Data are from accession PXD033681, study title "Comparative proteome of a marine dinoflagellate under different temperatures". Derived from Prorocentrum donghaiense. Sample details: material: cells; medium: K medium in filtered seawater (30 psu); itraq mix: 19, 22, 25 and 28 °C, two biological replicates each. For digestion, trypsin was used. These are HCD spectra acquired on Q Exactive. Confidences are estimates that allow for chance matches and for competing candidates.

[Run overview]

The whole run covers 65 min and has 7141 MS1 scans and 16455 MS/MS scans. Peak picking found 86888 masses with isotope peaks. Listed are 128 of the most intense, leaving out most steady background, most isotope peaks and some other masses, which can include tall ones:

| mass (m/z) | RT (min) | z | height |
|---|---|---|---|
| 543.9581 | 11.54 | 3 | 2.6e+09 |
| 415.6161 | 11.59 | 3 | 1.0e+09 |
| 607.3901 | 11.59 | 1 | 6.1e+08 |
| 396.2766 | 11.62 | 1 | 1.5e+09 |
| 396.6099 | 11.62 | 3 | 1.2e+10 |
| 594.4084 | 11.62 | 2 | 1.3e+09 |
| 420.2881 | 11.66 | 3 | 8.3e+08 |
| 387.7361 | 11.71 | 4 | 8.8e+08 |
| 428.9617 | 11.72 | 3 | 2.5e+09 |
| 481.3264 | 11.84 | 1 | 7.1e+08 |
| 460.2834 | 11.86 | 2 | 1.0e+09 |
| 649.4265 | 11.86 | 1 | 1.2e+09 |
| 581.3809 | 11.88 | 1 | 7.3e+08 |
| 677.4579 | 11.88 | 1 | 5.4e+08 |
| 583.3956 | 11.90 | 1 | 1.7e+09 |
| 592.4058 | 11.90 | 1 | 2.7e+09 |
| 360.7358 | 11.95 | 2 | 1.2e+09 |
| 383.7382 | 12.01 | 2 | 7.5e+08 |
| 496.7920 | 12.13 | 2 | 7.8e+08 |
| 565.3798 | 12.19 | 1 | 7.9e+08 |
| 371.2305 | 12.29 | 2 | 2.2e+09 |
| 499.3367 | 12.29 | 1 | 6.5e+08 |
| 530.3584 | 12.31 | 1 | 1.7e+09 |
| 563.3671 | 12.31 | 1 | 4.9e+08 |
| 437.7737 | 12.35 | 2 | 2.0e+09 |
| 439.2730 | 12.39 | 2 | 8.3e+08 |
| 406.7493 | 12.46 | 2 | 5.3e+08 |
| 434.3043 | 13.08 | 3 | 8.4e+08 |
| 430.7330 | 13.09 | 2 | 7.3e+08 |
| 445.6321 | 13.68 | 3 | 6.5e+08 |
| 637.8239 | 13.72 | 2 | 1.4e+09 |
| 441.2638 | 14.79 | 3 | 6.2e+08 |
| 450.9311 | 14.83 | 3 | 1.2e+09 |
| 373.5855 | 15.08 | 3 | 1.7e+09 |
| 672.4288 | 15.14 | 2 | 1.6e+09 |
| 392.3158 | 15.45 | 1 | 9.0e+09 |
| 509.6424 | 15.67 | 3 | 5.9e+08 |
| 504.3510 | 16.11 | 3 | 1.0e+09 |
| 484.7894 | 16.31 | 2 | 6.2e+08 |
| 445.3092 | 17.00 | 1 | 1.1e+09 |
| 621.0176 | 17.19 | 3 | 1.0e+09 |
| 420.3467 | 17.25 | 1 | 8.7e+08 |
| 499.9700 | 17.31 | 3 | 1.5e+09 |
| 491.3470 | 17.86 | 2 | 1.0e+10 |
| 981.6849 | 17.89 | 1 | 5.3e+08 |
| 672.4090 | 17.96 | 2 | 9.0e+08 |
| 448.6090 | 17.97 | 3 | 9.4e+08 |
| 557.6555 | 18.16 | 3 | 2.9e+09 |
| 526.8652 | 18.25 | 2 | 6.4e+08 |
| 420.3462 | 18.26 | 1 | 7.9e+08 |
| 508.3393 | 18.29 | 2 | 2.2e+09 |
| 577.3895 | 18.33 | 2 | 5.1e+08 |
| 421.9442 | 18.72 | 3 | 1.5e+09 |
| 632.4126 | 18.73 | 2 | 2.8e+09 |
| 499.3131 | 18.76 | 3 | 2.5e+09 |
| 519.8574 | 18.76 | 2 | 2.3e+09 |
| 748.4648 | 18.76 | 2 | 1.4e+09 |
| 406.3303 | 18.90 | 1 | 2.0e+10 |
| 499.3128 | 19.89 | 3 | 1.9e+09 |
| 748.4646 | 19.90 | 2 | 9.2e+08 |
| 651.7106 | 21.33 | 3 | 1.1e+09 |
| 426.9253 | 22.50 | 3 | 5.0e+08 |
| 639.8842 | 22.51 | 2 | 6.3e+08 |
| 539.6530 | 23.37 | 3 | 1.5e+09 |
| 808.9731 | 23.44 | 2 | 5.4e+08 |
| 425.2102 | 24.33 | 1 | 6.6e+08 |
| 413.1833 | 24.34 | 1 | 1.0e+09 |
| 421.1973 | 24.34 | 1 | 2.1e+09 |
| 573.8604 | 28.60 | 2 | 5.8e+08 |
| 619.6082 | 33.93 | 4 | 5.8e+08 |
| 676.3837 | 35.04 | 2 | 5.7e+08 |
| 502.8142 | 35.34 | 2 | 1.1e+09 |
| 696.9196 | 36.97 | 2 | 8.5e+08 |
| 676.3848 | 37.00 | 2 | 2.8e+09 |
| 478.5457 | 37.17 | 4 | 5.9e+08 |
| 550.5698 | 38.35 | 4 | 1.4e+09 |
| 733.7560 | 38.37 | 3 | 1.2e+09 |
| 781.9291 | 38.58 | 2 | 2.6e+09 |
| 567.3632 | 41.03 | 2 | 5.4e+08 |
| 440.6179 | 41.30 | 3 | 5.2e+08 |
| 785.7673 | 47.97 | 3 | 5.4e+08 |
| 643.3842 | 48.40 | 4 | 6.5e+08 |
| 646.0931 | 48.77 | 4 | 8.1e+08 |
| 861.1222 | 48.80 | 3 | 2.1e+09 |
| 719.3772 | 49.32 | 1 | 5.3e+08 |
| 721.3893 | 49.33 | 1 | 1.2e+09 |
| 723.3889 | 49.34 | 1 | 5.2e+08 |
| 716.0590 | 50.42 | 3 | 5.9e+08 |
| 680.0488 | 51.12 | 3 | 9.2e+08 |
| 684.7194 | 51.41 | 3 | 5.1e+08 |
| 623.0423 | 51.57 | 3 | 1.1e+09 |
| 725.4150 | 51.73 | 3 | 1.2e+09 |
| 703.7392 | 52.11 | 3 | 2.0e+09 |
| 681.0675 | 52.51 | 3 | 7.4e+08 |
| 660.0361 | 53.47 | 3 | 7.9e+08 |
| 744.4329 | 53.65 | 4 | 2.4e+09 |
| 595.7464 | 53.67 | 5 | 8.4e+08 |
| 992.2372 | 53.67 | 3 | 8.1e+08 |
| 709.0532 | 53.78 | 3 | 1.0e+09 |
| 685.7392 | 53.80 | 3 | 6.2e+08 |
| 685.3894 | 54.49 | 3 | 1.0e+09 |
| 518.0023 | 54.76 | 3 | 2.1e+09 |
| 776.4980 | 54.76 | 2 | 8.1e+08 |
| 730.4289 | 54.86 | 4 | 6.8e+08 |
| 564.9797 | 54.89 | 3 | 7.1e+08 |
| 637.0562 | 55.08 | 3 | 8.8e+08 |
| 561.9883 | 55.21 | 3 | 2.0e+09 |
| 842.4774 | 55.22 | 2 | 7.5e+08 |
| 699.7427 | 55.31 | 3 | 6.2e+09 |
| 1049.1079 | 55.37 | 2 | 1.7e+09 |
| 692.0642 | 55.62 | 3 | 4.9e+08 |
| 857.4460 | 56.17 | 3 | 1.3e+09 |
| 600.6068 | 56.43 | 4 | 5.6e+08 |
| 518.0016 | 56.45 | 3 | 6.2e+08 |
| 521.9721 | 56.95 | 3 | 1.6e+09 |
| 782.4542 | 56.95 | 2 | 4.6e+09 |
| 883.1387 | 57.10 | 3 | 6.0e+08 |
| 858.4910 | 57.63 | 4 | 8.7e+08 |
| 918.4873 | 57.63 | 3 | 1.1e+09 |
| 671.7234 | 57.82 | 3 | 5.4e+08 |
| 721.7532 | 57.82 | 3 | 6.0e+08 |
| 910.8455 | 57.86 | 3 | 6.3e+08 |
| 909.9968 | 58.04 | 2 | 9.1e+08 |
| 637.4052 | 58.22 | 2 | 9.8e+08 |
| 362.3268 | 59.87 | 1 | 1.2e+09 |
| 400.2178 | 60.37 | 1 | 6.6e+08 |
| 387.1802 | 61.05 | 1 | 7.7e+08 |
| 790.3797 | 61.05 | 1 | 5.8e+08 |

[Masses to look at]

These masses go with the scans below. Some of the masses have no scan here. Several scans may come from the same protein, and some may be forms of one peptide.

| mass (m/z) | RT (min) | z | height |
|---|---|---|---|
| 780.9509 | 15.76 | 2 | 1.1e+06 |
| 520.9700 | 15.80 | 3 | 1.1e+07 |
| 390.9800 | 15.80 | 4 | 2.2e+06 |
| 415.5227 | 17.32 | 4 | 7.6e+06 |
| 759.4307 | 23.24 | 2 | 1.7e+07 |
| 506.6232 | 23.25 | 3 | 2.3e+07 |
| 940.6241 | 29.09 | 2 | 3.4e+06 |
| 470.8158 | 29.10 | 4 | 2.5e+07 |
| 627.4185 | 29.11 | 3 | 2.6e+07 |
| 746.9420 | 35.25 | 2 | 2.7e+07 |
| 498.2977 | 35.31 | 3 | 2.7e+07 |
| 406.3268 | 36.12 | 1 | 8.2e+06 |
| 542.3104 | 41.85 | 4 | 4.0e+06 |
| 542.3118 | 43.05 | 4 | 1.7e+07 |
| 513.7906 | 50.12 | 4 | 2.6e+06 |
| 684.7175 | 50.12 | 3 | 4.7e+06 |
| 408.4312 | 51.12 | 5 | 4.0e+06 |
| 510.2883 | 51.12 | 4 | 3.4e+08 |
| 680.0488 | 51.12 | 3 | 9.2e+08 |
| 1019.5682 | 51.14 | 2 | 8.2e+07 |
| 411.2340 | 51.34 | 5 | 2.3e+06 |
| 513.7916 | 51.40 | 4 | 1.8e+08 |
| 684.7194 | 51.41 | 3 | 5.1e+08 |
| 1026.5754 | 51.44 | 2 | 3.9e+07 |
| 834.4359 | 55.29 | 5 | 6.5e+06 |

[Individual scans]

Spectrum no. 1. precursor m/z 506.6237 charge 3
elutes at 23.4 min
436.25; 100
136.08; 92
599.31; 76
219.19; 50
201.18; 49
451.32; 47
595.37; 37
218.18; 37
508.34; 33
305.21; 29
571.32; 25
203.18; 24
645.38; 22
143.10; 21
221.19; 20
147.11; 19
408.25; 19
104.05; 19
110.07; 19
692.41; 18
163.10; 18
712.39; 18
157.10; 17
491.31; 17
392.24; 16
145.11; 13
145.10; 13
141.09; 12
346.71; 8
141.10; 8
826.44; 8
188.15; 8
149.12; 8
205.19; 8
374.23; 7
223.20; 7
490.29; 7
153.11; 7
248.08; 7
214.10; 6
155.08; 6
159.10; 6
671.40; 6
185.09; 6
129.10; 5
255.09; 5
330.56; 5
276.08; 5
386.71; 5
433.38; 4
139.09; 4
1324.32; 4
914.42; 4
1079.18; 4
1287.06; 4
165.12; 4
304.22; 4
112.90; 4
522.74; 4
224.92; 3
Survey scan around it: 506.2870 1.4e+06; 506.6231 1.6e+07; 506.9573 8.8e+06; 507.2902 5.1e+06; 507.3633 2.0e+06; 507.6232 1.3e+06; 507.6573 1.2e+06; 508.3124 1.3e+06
Proposed peptides:
- (itraq8)-MYINPSGK(itraq8) (prob. 0.99)
Protein: a variant or close relative of methionine adenosyltransferase (PCOR1329_LOCUS9940, A0ABN9Q9A3, Prorocentrum cordatum)
Identified fragments:
451.32,y1
508.34,y2
595.37,y3
692.41,y4
346.71,y4++
436.25,b1
599.31,b2
712.39,b3
826.44,b4
491.31,y2-NH3
408.25,a1
571.32,a2
157.10,internal PS-CO
185.09,internal PS
104.05,imm(M)
136.08,imm(Y)
305.21,cleaved tag

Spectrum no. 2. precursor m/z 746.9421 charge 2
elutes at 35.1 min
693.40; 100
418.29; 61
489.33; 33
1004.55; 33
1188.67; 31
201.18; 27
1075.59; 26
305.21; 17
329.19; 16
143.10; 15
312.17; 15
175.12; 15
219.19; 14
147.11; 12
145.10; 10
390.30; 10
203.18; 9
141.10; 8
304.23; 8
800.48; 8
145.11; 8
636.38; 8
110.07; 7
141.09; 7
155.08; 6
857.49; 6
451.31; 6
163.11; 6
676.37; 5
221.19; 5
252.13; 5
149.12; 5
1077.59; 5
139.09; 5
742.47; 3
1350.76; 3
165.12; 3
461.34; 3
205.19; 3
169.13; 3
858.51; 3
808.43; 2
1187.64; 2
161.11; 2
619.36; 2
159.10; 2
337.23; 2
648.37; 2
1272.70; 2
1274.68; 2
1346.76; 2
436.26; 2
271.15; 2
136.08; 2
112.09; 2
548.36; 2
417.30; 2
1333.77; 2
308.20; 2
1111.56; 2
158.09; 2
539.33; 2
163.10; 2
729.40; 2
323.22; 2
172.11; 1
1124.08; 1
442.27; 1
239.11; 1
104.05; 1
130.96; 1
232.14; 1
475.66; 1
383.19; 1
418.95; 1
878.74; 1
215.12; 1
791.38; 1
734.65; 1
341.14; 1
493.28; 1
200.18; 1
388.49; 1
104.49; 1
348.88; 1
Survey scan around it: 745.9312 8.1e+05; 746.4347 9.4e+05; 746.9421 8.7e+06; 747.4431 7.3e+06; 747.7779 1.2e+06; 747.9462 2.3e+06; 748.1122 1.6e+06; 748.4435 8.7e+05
Proposed peptides:
- (itraq8)-LAPVDGPPIPGR (prob. 0.99)
Protein: Ribosomal protein L7/L12 oligomerisation domain-containing protein (PCOR1329_LOCUS70206, A0ABN9WWI2, Prorocentrum cordatum)
Identified fragments:
175.12,y1
232.14,y2
329.19,y3
442.27,y4
539.33,y5
636.38,y6
693.40,y7
808.43,y8
1004.55,y10
1075.59,y11
418.29,b1
489.33,b2
800.48,b5
158.09,y1-NH3
215.12,y2-NH3
312.17,y3-NH3
619.36,y6-NH3
676.37,y7-NH3
390.30,a1
461.34,a2
155.08,internal GP
252.13,internal GPP
308.20,internal PPI
383.19,internal APVD
112.09,imm(R-NH3)

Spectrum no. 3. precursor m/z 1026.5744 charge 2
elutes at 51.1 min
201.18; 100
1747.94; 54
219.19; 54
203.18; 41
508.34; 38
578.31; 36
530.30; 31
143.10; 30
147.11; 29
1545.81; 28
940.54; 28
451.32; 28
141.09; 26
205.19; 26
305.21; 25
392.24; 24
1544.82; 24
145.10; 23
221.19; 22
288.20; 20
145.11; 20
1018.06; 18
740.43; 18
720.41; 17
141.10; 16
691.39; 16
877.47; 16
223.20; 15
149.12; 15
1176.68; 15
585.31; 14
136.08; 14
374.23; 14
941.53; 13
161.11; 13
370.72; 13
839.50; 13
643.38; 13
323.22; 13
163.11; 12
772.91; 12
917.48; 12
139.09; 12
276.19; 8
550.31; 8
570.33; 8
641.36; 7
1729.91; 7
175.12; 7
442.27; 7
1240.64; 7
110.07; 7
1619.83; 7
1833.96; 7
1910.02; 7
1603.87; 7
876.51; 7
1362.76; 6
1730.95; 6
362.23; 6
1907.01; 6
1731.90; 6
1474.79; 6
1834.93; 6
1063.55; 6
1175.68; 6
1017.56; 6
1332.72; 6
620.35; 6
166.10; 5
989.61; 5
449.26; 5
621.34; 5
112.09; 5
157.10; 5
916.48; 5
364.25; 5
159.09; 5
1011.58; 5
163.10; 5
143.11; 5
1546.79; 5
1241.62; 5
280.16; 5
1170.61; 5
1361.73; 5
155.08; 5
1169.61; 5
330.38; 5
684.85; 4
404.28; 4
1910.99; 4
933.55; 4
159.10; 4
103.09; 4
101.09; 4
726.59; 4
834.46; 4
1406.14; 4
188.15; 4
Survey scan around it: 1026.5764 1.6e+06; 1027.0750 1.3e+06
Proposed peptides:
- (itraq8)-SGELWWLRPDGK(itraq8) (prob. 0.99)
Protein: a variant or close relative of methionine adenosyltransferase (PCOR1329_LOCUS9940, A0ABN9Q9A3, Prorocentrum cordatum)
Identified fragments:
451.32,y1
508.34,y2
720.41,y4
876.51,y5
989.61,y6
1175.68,y7
1361.73,y8
1603.87,y10
392.24,b1
449.26,b2
578.31,b3
691.39,b4
877.47,b5
1063.55,b6
1332.72,b8
1544.82,b10
772.91,b10++
364.25,a1
550.31,a3
1017.56,p-H2O++
1018.06,p-NH3++
112.09,imm(R-NH3)
159.09,imm(W)
305.21,cleaved tag

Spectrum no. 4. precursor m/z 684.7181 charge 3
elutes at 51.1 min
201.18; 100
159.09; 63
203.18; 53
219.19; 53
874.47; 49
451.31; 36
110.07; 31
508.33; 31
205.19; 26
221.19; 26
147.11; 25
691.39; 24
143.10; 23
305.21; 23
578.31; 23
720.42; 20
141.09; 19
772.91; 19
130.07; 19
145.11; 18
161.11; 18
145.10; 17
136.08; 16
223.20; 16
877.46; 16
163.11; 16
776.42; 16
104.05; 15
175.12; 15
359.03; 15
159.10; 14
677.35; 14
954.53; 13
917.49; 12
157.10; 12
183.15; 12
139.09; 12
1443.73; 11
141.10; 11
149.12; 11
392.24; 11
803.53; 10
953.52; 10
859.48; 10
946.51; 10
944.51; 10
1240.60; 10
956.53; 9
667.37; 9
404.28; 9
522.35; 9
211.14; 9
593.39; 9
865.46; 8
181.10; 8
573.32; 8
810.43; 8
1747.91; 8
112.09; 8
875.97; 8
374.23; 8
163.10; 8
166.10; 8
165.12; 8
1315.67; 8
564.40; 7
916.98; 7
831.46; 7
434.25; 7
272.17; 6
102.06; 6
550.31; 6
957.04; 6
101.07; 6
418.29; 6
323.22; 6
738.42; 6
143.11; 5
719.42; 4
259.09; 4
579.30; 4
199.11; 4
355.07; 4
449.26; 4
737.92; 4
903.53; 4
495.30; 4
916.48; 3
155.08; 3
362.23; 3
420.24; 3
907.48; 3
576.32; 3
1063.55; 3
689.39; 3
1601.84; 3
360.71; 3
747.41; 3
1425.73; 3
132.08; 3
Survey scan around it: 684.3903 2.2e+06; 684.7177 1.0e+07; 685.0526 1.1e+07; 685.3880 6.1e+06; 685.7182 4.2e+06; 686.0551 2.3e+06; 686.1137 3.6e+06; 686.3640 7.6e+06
The same neutral mass as scan 3, at another charge and at about the same time. The peaks in common include that scan's b3, b4, b5, b6, b10++, y1, y2 and y4.
Proposed peptides:
- (itraq8)-SGELWWLRPDGK(itraq8) (prob. 0.99)
Protein: a variant or close relative of methionine adenosyltransferase (PCOR1329_LOCUS9940, A0ABN9Q9A3, Prorocentrum cordatum)
Identified fragments:
451.31,y1
508.33,y2
720.42,y4
360.71,y4++
495.30,y6++
737.92,y9++
392.24,b1
449.26,b2
578.31,b3
691.39,b4
877.46,b5
1063.55,b6
772.91,b10++
1601.84,b11
859.48,y5-NH3
550.31,a3
102.06,imm(E)
112.09,imm(R-NH3)
159.09,imm(W)
305.21,cleaved tag
738.42,y9++ M+1

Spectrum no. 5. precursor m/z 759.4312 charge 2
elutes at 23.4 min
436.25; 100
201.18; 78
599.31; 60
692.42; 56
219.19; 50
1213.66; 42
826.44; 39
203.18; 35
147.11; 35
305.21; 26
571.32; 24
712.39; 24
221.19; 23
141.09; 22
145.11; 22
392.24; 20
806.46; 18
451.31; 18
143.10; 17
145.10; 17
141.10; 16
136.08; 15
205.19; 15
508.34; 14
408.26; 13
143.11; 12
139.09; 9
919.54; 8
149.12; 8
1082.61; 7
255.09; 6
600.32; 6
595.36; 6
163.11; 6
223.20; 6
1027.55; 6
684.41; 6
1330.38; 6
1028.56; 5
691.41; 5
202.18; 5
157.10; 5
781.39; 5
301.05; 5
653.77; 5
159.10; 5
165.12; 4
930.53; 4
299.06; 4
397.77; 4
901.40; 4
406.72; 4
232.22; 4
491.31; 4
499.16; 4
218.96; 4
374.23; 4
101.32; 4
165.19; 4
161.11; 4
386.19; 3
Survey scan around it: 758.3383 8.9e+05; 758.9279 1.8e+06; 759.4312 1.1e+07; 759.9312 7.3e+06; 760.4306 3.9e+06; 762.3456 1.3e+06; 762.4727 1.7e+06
The same neutral mass as scan 1, at another charge and at about the same time. Shared peaks include that scan's b1, b2, b3, b4, y1, y2, y3 and y4.
Proposed peptides:
- (itraq8)-MYINPSGK(itraq8) (prob. 0.99)
Protein: a variant or close relative of methionine adenosyltransferase (PCOR1329_LOCUS9940, A0ABN9Q9A3, Prorocentrum cordatum)
Identified fragments:
451.31,y1
508.34,y2
595.36,y3
692.42,y4
806.46,y5
919.54,y6
1082.61,y7
436.25,b1
599.31,b2
712.39,b3
826.44,b4
491.31,y2-NH3
408.26,a1
571.32,a2
684.41,a3
136.08,imm(Y)

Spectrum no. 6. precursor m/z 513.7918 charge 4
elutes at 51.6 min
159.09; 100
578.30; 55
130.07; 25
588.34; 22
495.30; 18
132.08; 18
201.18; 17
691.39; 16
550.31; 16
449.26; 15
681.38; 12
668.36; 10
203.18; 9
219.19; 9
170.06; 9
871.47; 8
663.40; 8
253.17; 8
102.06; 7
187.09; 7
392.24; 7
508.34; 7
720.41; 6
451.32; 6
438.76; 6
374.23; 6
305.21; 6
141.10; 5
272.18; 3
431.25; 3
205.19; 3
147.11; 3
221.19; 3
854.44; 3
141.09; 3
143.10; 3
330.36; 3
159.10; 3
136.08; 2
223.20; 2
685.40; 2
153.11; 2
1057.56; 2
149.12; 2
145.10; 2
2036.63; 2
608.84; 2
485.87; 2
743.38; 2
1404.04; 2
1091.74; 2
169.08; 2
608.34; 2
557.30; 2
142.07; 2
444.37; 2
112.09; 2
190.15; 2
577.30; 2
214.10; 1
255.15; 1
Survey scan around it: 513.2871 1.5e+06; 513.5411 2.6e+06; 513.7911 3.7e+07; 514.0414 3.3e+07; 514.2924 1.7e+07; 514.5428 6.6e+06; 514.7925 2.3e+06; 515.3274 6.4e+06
The same neutral mass as scan 3, in a different charge state. Shared peaks include that scan's b1, b2, b3, b4, y1, y2 and y4.
Proposed peptides:
- (itraq8)-SGELWWLRPDGK(itraq8) (prob. 0.99)
Protein: a variant or close relative of methionine adenosyltransferase (PCOR1329_LOCUS9940, A0ABN9Q9A3, Prorocentrum cordatum)
Identified fragments:
451.32,y1
508.34,y2
720.41,y4
438.76,y5++
495.30,y6++
588.34,y7++
681.38,y8++
392.24,b1
449.26,b2
578.30,b3
691.39,b4
431.25,b2-H2O
550.31,a3
663.40,a4
102.06,imm(E)
112.09,imm(R-NH3)
159.09,imm(W)
305.21,cleaved tag

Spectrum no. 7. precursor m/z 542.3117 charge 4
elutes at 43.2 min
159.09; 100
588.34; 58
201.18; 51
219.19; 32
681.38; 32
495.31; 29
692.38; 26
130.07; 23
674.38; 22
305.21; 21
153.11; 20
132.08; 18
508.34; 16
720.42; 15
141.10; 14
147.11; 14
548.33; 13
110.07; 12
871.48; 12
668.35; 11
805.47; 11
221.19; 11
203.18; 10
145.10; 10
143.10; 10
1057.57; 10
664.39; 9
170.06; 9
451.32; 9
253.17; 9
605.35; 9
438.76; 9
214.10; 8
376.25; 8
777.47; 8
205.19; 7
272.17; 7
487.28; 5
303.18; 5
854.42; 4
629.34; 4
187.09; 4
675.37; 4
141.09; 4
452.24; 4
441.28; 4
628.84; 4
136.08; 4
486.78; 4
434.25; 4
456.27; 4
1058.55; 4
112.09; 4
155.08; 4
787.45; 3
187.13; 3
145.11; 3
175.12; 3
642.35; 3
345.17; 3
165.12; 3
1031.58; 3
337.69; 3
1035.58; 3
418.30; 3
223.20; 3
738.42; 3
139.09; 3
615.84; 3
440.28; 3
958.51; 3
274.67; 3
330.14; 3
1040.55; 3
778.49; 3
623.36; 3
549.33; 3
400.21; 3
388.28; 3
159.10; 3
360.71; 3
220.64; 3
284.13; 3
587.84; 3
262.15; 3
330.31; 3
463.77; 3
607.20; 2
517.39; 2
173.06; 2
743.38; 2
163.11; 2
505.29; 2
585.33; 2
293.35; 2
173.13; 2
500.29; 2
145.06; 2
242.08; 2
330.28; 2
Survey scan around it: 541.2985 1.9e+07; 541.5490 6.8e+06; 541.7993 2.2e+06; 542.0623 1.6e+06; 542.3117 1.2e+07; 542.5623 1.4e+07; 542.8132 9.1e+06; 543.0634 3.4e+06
Proposed peptides:
- K(itraq8)DGSLWWLRPDGK(itraq8) (prob. 0.99)
Protein: methionine adenosyltransferase (PCOR1329_LOCUS9940, A0ABN9Q9A3, Prorocentrum cordatum)
Identified fragments:
451.32,y1
508.34,y2
623.36,y3
720.42,y4
360.71,y4++
438.76,y5++
495.31,y6++
588.34,y7++
681.38,y8++
548.33,b2
274.67,b2++
605.35,b3
303.18,b3++
692.38,b4
805.47,b5
674.38,b4-H2O
337.69,b4-H2O++
787.45,b5-H2O
664.39,a4
777.47,a5
145.06,internal GS
173.06,internal DG
456.27,internal WLR
642.35,internal WWLR
112.09,imm(R-NH3)
159.09,imm(W)
305.21,cleaved tag

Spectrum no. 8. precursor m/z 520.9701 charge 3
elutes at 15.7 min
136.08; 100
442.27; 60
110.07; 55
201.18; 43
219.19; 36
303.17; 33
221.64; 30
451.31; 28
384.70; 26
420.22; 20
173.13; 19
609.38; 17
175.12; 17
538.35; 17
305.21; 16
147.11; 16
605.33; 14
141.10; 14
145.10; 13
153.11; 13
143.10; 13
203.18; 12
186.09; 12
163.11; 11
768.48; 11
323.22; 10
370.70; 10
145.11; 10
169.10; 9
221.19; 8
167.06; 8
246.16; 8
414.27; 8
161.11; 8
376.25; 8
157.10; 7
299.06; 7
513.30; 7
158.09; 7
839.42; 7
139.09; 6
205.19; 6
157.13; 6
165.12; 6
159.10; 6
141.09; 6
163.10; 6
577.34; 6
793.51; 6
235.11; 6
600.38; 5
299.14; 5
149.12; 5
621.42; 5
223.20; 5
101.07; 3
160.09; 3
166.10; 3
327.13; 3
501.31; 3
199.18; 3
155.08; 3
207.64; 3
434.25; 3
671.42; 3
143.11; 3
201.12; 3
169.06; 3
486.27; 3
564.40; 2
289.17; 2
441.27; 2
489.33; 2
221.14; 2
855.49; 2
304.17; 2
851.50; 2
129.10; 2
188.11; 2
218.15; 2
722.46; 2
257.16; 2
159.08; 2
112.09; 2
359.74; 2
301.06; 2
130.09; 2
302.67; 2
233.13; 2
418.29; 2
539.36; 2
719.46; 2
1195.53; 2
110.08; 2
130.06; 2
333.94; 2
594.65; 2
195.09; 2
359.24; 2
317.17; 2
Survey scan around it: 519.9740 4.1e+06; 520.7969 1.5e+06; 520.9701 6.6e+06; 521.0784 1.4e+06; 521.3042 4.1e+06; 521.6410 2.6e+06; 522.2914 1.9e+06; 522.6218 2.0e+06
Proposed peptides:
- (itraq8)-HYYAIASK(itraq8) (prob. 0.99)
Protein: Nucleoside-diphosphate kinase (PCOR1329_LOCUS18876, A0ABN9RCM9, Prorocentrum cordatum)
Identified fragments:
451.31,y1
538.35,y2
609.38,y3
722.46,y4
442.27,b1
221.64,b1++
605.33,b2
303.17,b2++
384.70,b3++
839.42,b4
420.22,b4++
414.27,a1
577.34,a2
159.08,internal AS
235.11,internal YA
299.14,internal YY-CO
327.13,internal YY
110.07,imm(H)
136.08,imm(Y)
305.21,cleaved tag

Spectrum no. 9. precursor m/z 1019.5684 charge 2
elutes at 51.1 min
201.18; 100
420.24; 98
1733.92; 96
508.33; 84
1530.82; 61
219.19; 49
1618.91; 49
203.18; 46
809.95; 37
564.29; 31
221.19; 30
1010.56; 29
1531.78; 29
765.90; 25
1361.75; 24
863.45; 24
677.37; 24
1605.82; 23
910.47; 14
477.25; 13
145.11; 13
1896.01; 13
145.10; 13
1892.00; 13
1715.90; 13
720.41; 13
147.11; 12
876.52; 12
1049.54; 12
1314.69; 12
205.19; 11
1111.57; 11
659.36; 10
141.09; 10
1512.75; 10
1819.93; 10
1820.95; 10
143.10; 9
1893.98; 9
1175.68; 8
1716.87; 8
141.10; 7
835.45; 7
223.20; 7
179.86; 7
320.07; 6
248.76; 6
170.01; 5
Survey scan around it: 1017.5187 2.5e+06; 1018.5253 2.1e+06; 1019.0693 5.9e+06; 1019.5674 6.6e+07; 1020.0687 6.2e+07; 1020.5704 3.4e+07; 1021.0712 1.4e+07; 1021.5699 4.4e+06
Compared with scan 7, the neutral mass is about 128.10 Da lighter. Recurring here: that scan's y2 and y4. Moved by the same mass: scan 7's b2 to 420.24 (b1 here), b3 to 477.25 (b2 here), b4 to 564.29 (b3 here), b5 to 677.37 (b4 here).
Proposed peptides:
- (itraq8)-DGSLWWLRPDGK(itraq8) (prob. 0.99)
Protein: methionine adenosyltransferase (PCOR1329_LOCUS9940, A0ABN9Q9A3, Prorocentrum cordatum)
Identified fragments:
508.33,y2
720.41,y4
876.52,y5
1175.68,y7
1361.75,y8
1618.91,y11
809.95,y11++
420.24,b1
477.25,b2
564.29,b3
677.37,b4
863.45,b5
1049.54,b6
1530.82,b10
765.90,b10++
659.36,b4-H2O
1010.56,p-H2O++

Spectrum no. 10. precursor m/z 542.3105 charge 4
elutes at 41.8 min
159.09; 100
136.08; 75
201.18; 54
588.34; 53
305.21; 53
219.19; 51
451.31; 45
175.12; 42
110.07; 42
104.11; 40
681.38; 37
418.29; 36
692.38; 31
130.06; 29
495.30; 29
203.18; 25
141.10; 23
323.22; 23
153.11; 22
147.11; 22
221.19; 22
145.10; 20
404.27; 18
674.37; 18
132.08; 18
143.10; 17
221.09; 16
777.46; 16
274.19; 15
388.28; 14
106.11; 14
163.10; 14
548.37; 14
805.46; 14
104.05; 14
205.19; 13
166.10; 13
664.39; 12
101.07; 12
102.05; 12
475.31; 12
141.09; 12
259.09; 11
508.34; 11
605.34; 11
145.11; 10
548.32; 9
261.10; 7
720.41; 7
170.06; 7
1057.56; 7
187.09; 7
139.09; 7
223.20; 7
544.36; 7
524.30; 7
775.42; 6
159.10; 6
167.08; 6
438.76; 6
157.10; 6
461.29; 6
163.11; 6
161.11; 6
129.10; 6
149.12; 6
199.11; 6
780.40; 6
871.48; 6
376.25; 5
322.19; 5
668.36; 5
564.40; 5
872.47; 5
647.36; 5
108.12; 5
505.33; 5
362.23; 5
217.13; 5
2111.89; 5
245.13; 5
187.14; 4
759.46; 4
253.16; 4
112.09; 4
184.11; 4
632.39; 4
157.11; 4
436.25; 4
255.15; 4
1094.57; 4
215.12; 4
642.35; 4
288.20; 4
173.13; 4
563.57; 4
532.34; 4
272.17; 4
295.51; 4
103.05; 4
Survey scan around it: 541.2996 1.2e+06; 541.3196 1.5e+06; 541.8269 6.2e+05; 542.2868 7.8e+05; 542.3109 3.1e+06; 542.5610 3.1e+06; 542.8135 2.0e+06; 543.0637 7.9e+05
The same precursor as scan 7. Recurring here: scan 7's b5, y1, y2, y4, y5++, y6++, y7++ and y8++.
Proposed peptides:
- K(itraq8)DGSLWWLRPDGK(itraq8) (prob. 0.98)
Protein: methionine adenosyltransferase (PCOR1329_LOCUS9940, A0ABN9Q9A3, Prorocentrum cordatum)
Identified fragments:
451.31,y1
508.34,y2
720.41,y4
438.76,y5++
495.30,y6++
588.34,y7++
681.38,y8++
605.34,b3
692.38,b4
805.46,b5
674.37,b4-H2O
664.39,a4
642.35,internal WWLR
112.09,imm(R-NH3)
159.09,imm(W)
305.21,cleaved tag

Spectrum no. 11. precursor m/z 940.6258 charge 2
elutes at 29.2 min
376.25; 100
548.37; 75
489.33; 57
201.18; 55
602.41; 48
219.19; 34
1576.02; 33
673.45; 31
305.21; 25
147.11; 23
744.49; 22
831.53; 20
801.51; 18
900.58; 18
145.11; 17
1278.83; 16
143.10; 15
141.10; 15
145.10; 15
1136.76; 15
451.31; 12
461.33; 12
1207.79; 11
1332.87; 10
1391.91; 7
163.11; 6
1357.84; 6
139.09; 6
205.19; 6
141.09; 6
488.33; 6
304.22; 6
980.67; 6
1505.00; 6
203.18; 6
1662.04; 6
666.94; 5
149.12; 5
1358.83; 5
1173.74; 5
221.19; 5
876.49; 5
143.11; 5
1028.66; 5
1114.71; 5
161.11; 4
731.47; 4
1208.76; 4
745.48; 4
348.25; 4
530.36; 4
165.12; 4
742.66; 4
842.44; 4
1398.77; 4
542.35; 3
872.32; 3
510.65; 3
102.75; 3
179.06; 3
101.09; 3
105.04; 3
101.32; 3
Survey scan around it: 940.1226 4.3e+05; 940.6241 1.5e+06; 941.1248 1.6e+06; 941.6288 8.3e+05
Proposed peptides:
- (itraq8)-ALLAAGVK(itraq8)PK(itraq8) (prob. 0.99)
Protein: Nucleoside-diphosphate kinase (PCOR1329_LOCUS18876, A0ABN9RCM9, Prorocentrum cordatum)
Identified fragments:
451.31,y1
548.37,y2
980.67,y3
1136.76,y5
1207.79,y6
1278.83,y7
1391.91,y8
1505.00,y9
376.25,b1
489.33,b2
602.41,b3
673.45,b4
744.49,b5
801.51,b6
900.58,b7
1332.87,b8
666.94,b8++
530.36,y2-H2O
461.33,a2
305.21,cleaved tag

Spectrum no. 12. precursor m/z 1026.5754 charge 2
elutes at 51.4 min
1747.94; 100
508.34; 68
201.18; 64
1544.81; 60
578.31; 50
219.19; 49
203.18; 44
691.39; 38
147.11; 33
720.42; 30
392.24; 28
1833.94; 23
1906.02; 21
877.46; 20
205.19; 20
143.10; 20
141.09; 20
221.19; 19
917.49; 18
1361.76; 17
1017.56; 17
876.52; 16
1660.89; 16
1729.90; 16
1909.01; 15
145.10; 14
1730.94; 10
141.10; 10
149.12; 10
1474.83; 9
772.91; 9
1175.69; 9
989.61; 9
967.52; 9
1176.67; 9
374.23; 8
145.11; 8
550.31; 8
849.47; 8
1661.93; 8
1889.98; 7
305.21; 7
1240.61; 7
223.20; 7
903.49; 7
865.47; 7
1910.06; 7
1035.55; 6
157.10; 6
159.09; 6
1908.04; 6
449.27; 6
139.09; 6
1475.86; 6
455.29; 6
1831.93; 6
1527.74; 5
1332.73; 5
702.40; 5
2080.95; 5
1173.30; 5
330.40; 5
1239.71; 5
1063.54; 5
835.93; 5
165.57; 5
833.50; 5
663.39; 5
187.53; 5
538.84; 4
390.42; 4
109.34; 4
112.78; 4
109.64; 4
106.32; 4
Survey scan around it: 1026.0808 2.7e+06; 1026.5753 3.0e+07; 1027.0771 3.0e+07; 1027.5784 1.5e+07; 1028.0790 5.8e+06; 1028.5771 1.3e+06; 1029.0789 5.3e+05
Same neutral mass as scan 6, in a different charge state and at about the same time. The peaks in common include scan 6's b1, b2, b3, b4, y2 and y4.
Proposed peptides:
- (itraq8)-SGELWWLRPDGK(itraq8) (prob. 0.99)
Protein: a variant or close relative of methionine adenosyltransferase (PCOR1329_LOCUS9940, A0ABN9Q9A3, Prorocentrum cordatum)
Identified fragments:
508.34,y2
720.42,y4
876.52,y5
989.61,y6
1175.69,y7
1361.76,y8
1474.83,y9
1660.89,y11
392.24,b1
449.27,b2
578.31,b3
691.39,b4
877.46,b5
1063.54,b6
1332.73,b8
1544.81,b10
772.91,b10++
702.40,y4-H2O
550.31,a3
663.39,a4
849.47,a5
1035.55,a6
1017.56,p-H2O++
159.09,imm(W)
305.21,cleaved tag

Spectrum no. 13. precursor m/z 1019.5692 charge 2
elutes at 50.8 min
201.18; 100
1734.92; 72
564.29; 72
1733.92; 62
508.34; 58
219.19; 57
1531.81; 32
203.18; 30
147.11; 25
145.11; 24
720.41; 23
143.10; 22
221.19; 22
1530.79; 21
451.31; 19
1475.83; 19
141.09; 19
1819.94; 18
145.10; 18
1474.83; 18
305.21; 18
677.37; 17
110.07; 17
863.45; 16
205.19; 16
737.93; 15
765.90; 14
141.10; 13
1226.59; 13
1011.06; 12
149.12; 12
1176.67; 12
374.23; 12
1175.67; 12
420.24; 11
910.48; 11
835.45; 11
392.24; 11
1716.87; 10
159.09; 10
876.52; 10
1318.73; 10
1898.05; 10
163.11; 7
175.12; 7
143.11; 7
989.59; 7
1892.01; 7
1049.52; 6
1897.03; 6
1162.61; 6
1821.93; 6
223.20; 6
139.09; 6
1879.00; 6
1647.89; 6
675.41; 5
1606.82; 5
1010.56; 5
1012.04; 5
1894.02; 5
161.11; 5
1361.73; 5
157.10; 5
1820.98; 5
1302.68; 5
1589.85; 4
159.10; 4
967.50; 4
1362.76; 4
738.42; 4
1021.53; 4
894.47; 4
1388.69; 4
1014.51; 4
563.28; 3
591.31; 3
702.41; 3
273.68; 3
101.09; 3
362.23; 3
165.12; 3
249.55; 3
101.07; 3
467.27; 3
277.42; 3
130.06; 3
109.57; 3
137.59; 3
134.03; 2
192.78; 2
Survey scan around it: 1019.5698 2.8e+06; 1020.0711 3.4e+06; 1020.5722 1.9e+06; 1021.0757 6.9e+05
Same precursor as scan 9 and at about the same time. Shared peaks include that scan's b5, b6, b10, b10++, y2, y4, y5 and y7.
Proposed peptides:
- (itraq8)-DGSLWWLRPDGK(itraq8) (prob. 0.99)
Protein: methionine adenosyltransferase (PCOR1329_LOCUS9940, A0ABN9Q9A3, Prorocentrum cordatum)
Identified fragments:
451.31,y1
508.34,y2
720.41,y4
876.52,y5
989.59,y6
1175.67,y7
1474.83,y9
737.93,y9++
420.24,b1
564.29,b3
677.37,b4
863.45,b5
1049.52,b6
1162.61,b7
1530.79,b10
765.90,b10++
392.24,a1
835.45,a5
1021.53,a6
1010.56,p-H2O++
1011.06,p-NH3++
159.09,imm(W)
305.21,cleaved tag
1176.67,y7 M+1
1475.83,y9 M+1

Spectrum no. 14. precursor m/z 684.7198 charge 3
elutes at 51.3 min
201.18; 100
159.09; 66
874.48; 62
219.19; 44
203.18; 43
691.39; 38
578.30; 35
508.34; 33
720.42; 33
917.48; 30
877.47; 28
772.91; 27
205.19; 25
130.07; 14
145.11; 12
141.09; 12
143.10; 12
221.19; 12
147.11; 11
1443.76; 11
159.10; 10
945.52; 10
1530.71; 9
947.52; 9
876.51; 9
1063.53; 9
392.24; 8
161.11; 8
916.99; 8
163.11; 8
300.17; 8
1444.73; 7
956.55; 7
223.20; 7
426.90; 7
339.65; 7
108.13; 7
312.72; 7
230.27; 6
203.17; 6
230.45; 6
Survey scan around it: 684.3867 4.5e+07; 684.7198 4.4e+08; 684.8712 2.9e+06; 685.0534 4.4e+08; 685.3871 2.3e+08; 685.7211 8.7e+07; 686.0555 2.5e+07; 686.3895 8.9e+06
Same neutral mass as scan 6, in a different charge state and at about the same time. The peaks in common include scan 6's b1, b3, b4, y2 and y4.
Proposed peptides:
- (itraq8)-SGELWWLRPDGK(itraq8) (prob. 0.99)
Protein: a variant or close relative of methionine adenosyltransferase (PCOR1329_LOCUS9940, A0ABN9Q9A3, Prorocentrum cordatum)
Identified fragments:
508.34,y2
720.42,y4
876.51,y5
392.24,b1
578.30,b3
691.39,b4
877.47,b5
1063.53,b6
772.91,b10++
159.09,imm(W)

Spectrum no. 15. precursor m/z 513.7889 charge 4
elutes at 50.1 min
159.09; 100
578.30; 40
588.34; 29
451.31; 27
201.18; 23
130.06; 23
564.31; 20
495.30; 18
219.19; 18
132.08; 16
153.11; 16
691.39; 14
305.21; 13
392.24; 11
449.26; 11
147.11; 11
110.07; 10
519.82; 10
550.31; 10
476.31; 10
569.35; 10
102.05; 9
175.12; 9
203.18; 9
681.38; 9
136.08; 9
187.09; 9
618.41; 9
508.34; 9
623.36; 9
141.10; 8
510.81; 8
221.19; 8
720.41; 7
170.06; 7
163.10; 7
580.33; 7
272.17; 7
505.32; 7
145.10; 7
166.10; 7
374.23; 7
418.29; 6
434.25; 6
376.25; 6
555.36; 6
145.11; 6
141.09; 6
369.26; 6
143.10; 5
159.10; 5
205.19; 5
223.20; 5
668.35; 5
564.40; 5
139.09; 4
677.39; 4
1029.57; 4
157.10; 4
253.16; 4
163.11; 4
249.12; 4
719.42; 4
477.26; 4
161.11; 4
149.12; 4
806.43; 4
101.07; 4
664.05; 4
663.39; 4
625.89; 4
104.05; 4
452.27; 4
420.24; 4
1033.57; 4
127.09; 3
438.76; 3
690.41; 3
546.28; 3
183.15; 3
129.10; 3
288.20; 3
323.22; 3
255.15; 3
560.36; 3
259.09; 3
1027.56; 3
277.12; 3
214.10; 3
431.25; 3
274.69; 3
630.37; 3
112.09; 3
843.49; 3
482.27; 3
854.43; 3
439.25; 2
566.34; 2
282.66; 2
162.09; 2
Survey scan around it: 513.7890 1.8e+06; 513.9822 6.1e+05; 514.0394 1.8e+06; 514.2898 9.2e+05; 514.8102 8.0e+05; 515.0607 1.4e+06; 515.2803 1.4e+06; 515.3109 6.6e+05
Same neutral mass as scan 4, in a different charge state. Recurring here: scan 4's b1, b2, b3, b4, y1, y2, y4 and y6++.
Proposed peptides:
- (itraq8)-SGELWWLRPDGK(itraq8) (prob. 0.90)
Protein: a variant or close relative of methionine adenosyltransferase (PCOR1329_LOCUS9940, A0ABN9Q9A3, Prorocentrum cordatum)
Identified fragments:
451.31,y1
508.34,y2
623.36,y3
720.41,y4
438.76,y5++
495.30,y6++
588.34,y7++
681.38,y8++
392.24,b1
449.26,b2
578.30,b3
691.39,b4
431.25,b2-H2O
550.31,a3
663.39,a4
482.27,internal LRPD
102.05,imm(E)
112.09,imm(R-NH3)
159.09,imm(W)
305.21,cleaved tag

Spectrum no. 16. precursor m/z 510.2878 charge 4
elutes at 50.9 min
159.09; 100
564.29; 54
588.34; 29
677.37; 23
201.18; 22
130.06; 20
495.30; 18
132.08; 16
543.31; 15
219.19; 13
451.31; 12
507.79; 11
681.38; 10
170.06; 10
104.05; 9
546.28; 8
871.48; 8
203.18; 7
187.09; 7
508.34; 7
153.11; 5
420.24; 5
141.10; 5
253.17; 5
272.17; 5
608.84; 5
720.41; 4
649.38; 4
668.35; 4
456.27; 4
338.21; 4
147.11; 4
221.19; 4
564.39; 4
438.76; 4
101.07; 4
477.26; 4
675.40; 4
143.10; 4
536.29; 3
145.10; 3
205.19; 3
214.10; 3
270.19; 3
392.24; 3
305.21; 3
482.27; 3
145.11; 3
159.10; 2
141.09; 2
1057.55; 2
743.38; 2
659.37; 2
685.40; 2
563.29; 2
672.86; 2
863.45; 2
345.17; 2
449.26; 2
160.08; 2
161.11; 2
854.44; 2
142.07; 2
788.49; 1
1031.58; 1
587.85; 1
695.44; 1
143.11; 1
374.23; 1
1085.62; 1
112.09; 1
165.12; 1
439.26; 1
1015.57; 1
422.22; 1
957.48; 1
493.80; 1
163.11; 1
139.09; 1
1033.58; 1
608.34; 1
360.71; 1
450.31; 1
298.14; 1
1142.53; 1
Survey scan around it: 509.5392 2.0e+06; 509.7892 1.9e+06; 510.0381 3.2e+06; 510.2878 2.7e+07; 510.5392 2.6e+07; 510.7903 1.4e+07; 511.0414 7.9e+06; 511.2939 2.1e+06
Same neutral mass as scan 9, in a different charge state and at about the same time. Shared peaks include scan 9's b1, b2, b3, b4, b5 and y4.
Proposed peptides:
- (itraq8)-DGSLWWLRPDGK(itraq8) (prob. 0.99)
Protein: methionine adenosyltransferase (PCOR1329_LOCUS9940, A0ABN9Q9A3, Prorocentrum cordatum)
Identified fragments:
451.31,y1
720.41,y4
360.71,y4++
438.76,y5++
495.30,y6++
588.34,y7++
681.38,y8++
420.24,b1
477.26,b2
564.29,b3
677.37,b4
863.45,b5
546.28,b3-H2O
659.37,b4-H2O
392.24,a1
449.26,a2
536.29,a3
649.38,a4
270.19,internal LR
456.27,internal WLR
112.09,imm(R-NH3)
159.09,imm(W)
305.21,cleaved tag

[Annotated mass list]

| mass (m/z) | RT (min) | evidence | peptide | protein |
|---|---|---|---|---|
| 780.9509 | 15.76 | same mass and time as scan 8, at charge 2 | (itraq8)-HYYAIASK(itraq8) | Nucleoside-diphosphate kinase (A0ABN9RCM9) |
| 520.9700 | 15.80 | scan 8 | (itraq8)-HYYAIASK(itraq8) | Nucleoside-diphosphate kinase (A0ABN9RCM9) |
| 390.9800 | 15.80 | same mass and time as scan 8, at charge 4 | (itraq8)-HYYAIASK(itraq8) | Nucleoside-diphosphate kinase (A0ABN9RCM9) |
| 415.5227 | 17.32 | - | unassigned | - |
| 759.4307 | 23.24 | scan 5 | (itraq8)-MYINPSGK(itraq8) | a variant or close relative of methionine adenosyltransferase (A0ABN9Q9A3) |
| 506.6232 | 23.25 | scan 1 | (itraq8)-MYINPSGK(itraq8) | a variant or close relative of methionine adenosyltransferase (A0ABN9Q9A3) |
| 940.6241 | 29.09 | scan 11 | (itraq8)-ALLAAGVK(itraq8)PK(itraq8) | Nucleoside-diphosphate kinase (A0ABN9RCM9) |
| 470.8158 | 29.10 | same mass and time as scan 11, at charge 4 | (itraq8)-ALLAAGVK(itraq8)PK(itraq8) | Nucleoside-diphosphate kinase (A0ABN9RCM9) |
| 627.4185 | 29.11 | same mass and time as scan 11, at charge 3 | (itraq8)-ALLAAGVK(itraq8)PK(itraq8) | Nucleoside-diphosphate kinase (A0ABN9RCM9) |
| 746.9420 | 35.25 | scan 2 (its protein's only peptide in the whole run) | (itraq8)-LAPVDGPPIPGR | Ribosomal protein L7/L12 oligomerisation domain-containing protein (A0ABN9WWI2) (rests on one peptide) |
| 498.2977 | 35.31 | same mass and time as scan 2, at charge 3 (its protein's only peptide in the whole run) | (itraq8)-LAPVDGPPIPGR | Ribosomal protein L7/L12 oligomerisation domain-containing protein (A0ABN9WWI2) (rests on one peptide) |
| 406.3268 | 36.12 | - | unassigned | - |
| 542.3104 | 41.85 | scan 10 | K(itraq8)DGSLWWLRPDGK(itraq8) | methionine adenosyltransferase (A0ABN9Q9A3) |
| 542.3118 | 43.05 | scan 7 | K(itraq8)DGSLWWLRPDGK(itraq8) | methionine adenosyltransferase (A0ABN9Q9A3) |
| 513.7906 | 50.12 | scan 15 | (itraq8)-SGELWWLRPDGK(itraq8) | a variant or close relative of methionine adenosyltransferase (A0ABN9Q9A3) |
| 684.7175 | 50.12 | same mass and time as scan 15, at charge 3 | (itraq8)-SGELWWLRPDGK(itraq8) | a variant or close relative of methionine adenosyltransferase (A0ABN9Q9A3) |
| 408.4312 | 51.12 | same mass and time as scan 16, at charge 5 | (itraq8)-DGSLWWLRPDGK(itraq8) | methionine adenosyltransferase (A0ABN9Q9A3) |
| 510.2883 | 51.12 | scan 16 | (itraq8)-DGSLWWLRPDGK(itraq8) | methionine adenosyltransferase (A0ABN9Q9A3) |
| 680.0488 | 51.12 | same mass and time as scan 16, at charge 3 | (itraq8)-DGSLWWLRPDGK(itraq8) | methionine adenosyltransferase (A0ABN9Q9A3) |
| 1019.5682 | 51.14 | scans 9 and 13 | (itraq8)-DGSLWWLRPDGK(itraq8) | methionine adenosyltransferase (A0ABN9Q9A3) |
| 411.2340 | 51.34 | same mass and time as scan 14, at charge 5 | (itraq8)-SGELWWLRPDGK(itraq8) | a variant or close relative of methionine adenosyltransferase (A0ABN9Q9A3) |
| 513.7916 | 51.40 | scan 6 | (itraq8)-SGELWWLRPDGK(itraq8) | a variant or close relative of methionine adenosyltransferase (A0ABN9Q9A3) |
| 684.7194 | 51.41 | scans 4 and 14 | (itraq8)-SGELWWLRPDGK(itraq8) | a variant or close relative of methionine adenosyltransferase (A0ABN9Q9A3) |
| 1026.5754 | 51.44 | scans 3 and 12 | (itraq8)-SGELWWLRPDGK(itraq8) | a variant or close relative of methionine adenosyltransferase (A0ABN9Q9A3) |
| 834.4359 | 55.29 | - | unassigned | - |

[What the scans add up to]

- Scans 1, 3, 4, 5, 6, 7, 9, 10, 12, 13, 14, 15 and 16: 4 peptides of methionine adenosyltransferase (PCOR1329_LOCUS9940, A0ABN9Q9A3, Prorocentrum cordatum) or of its close relatives.
- Scans 8 and 11: 2 peptides of Nucleoside-diphosphate kinase (PCOR1329_LOCUS18876, A0ABN9RCM9, Prorocentrum cordatum). These scans cover residues 54-61 and 253-262 of its 529 residues.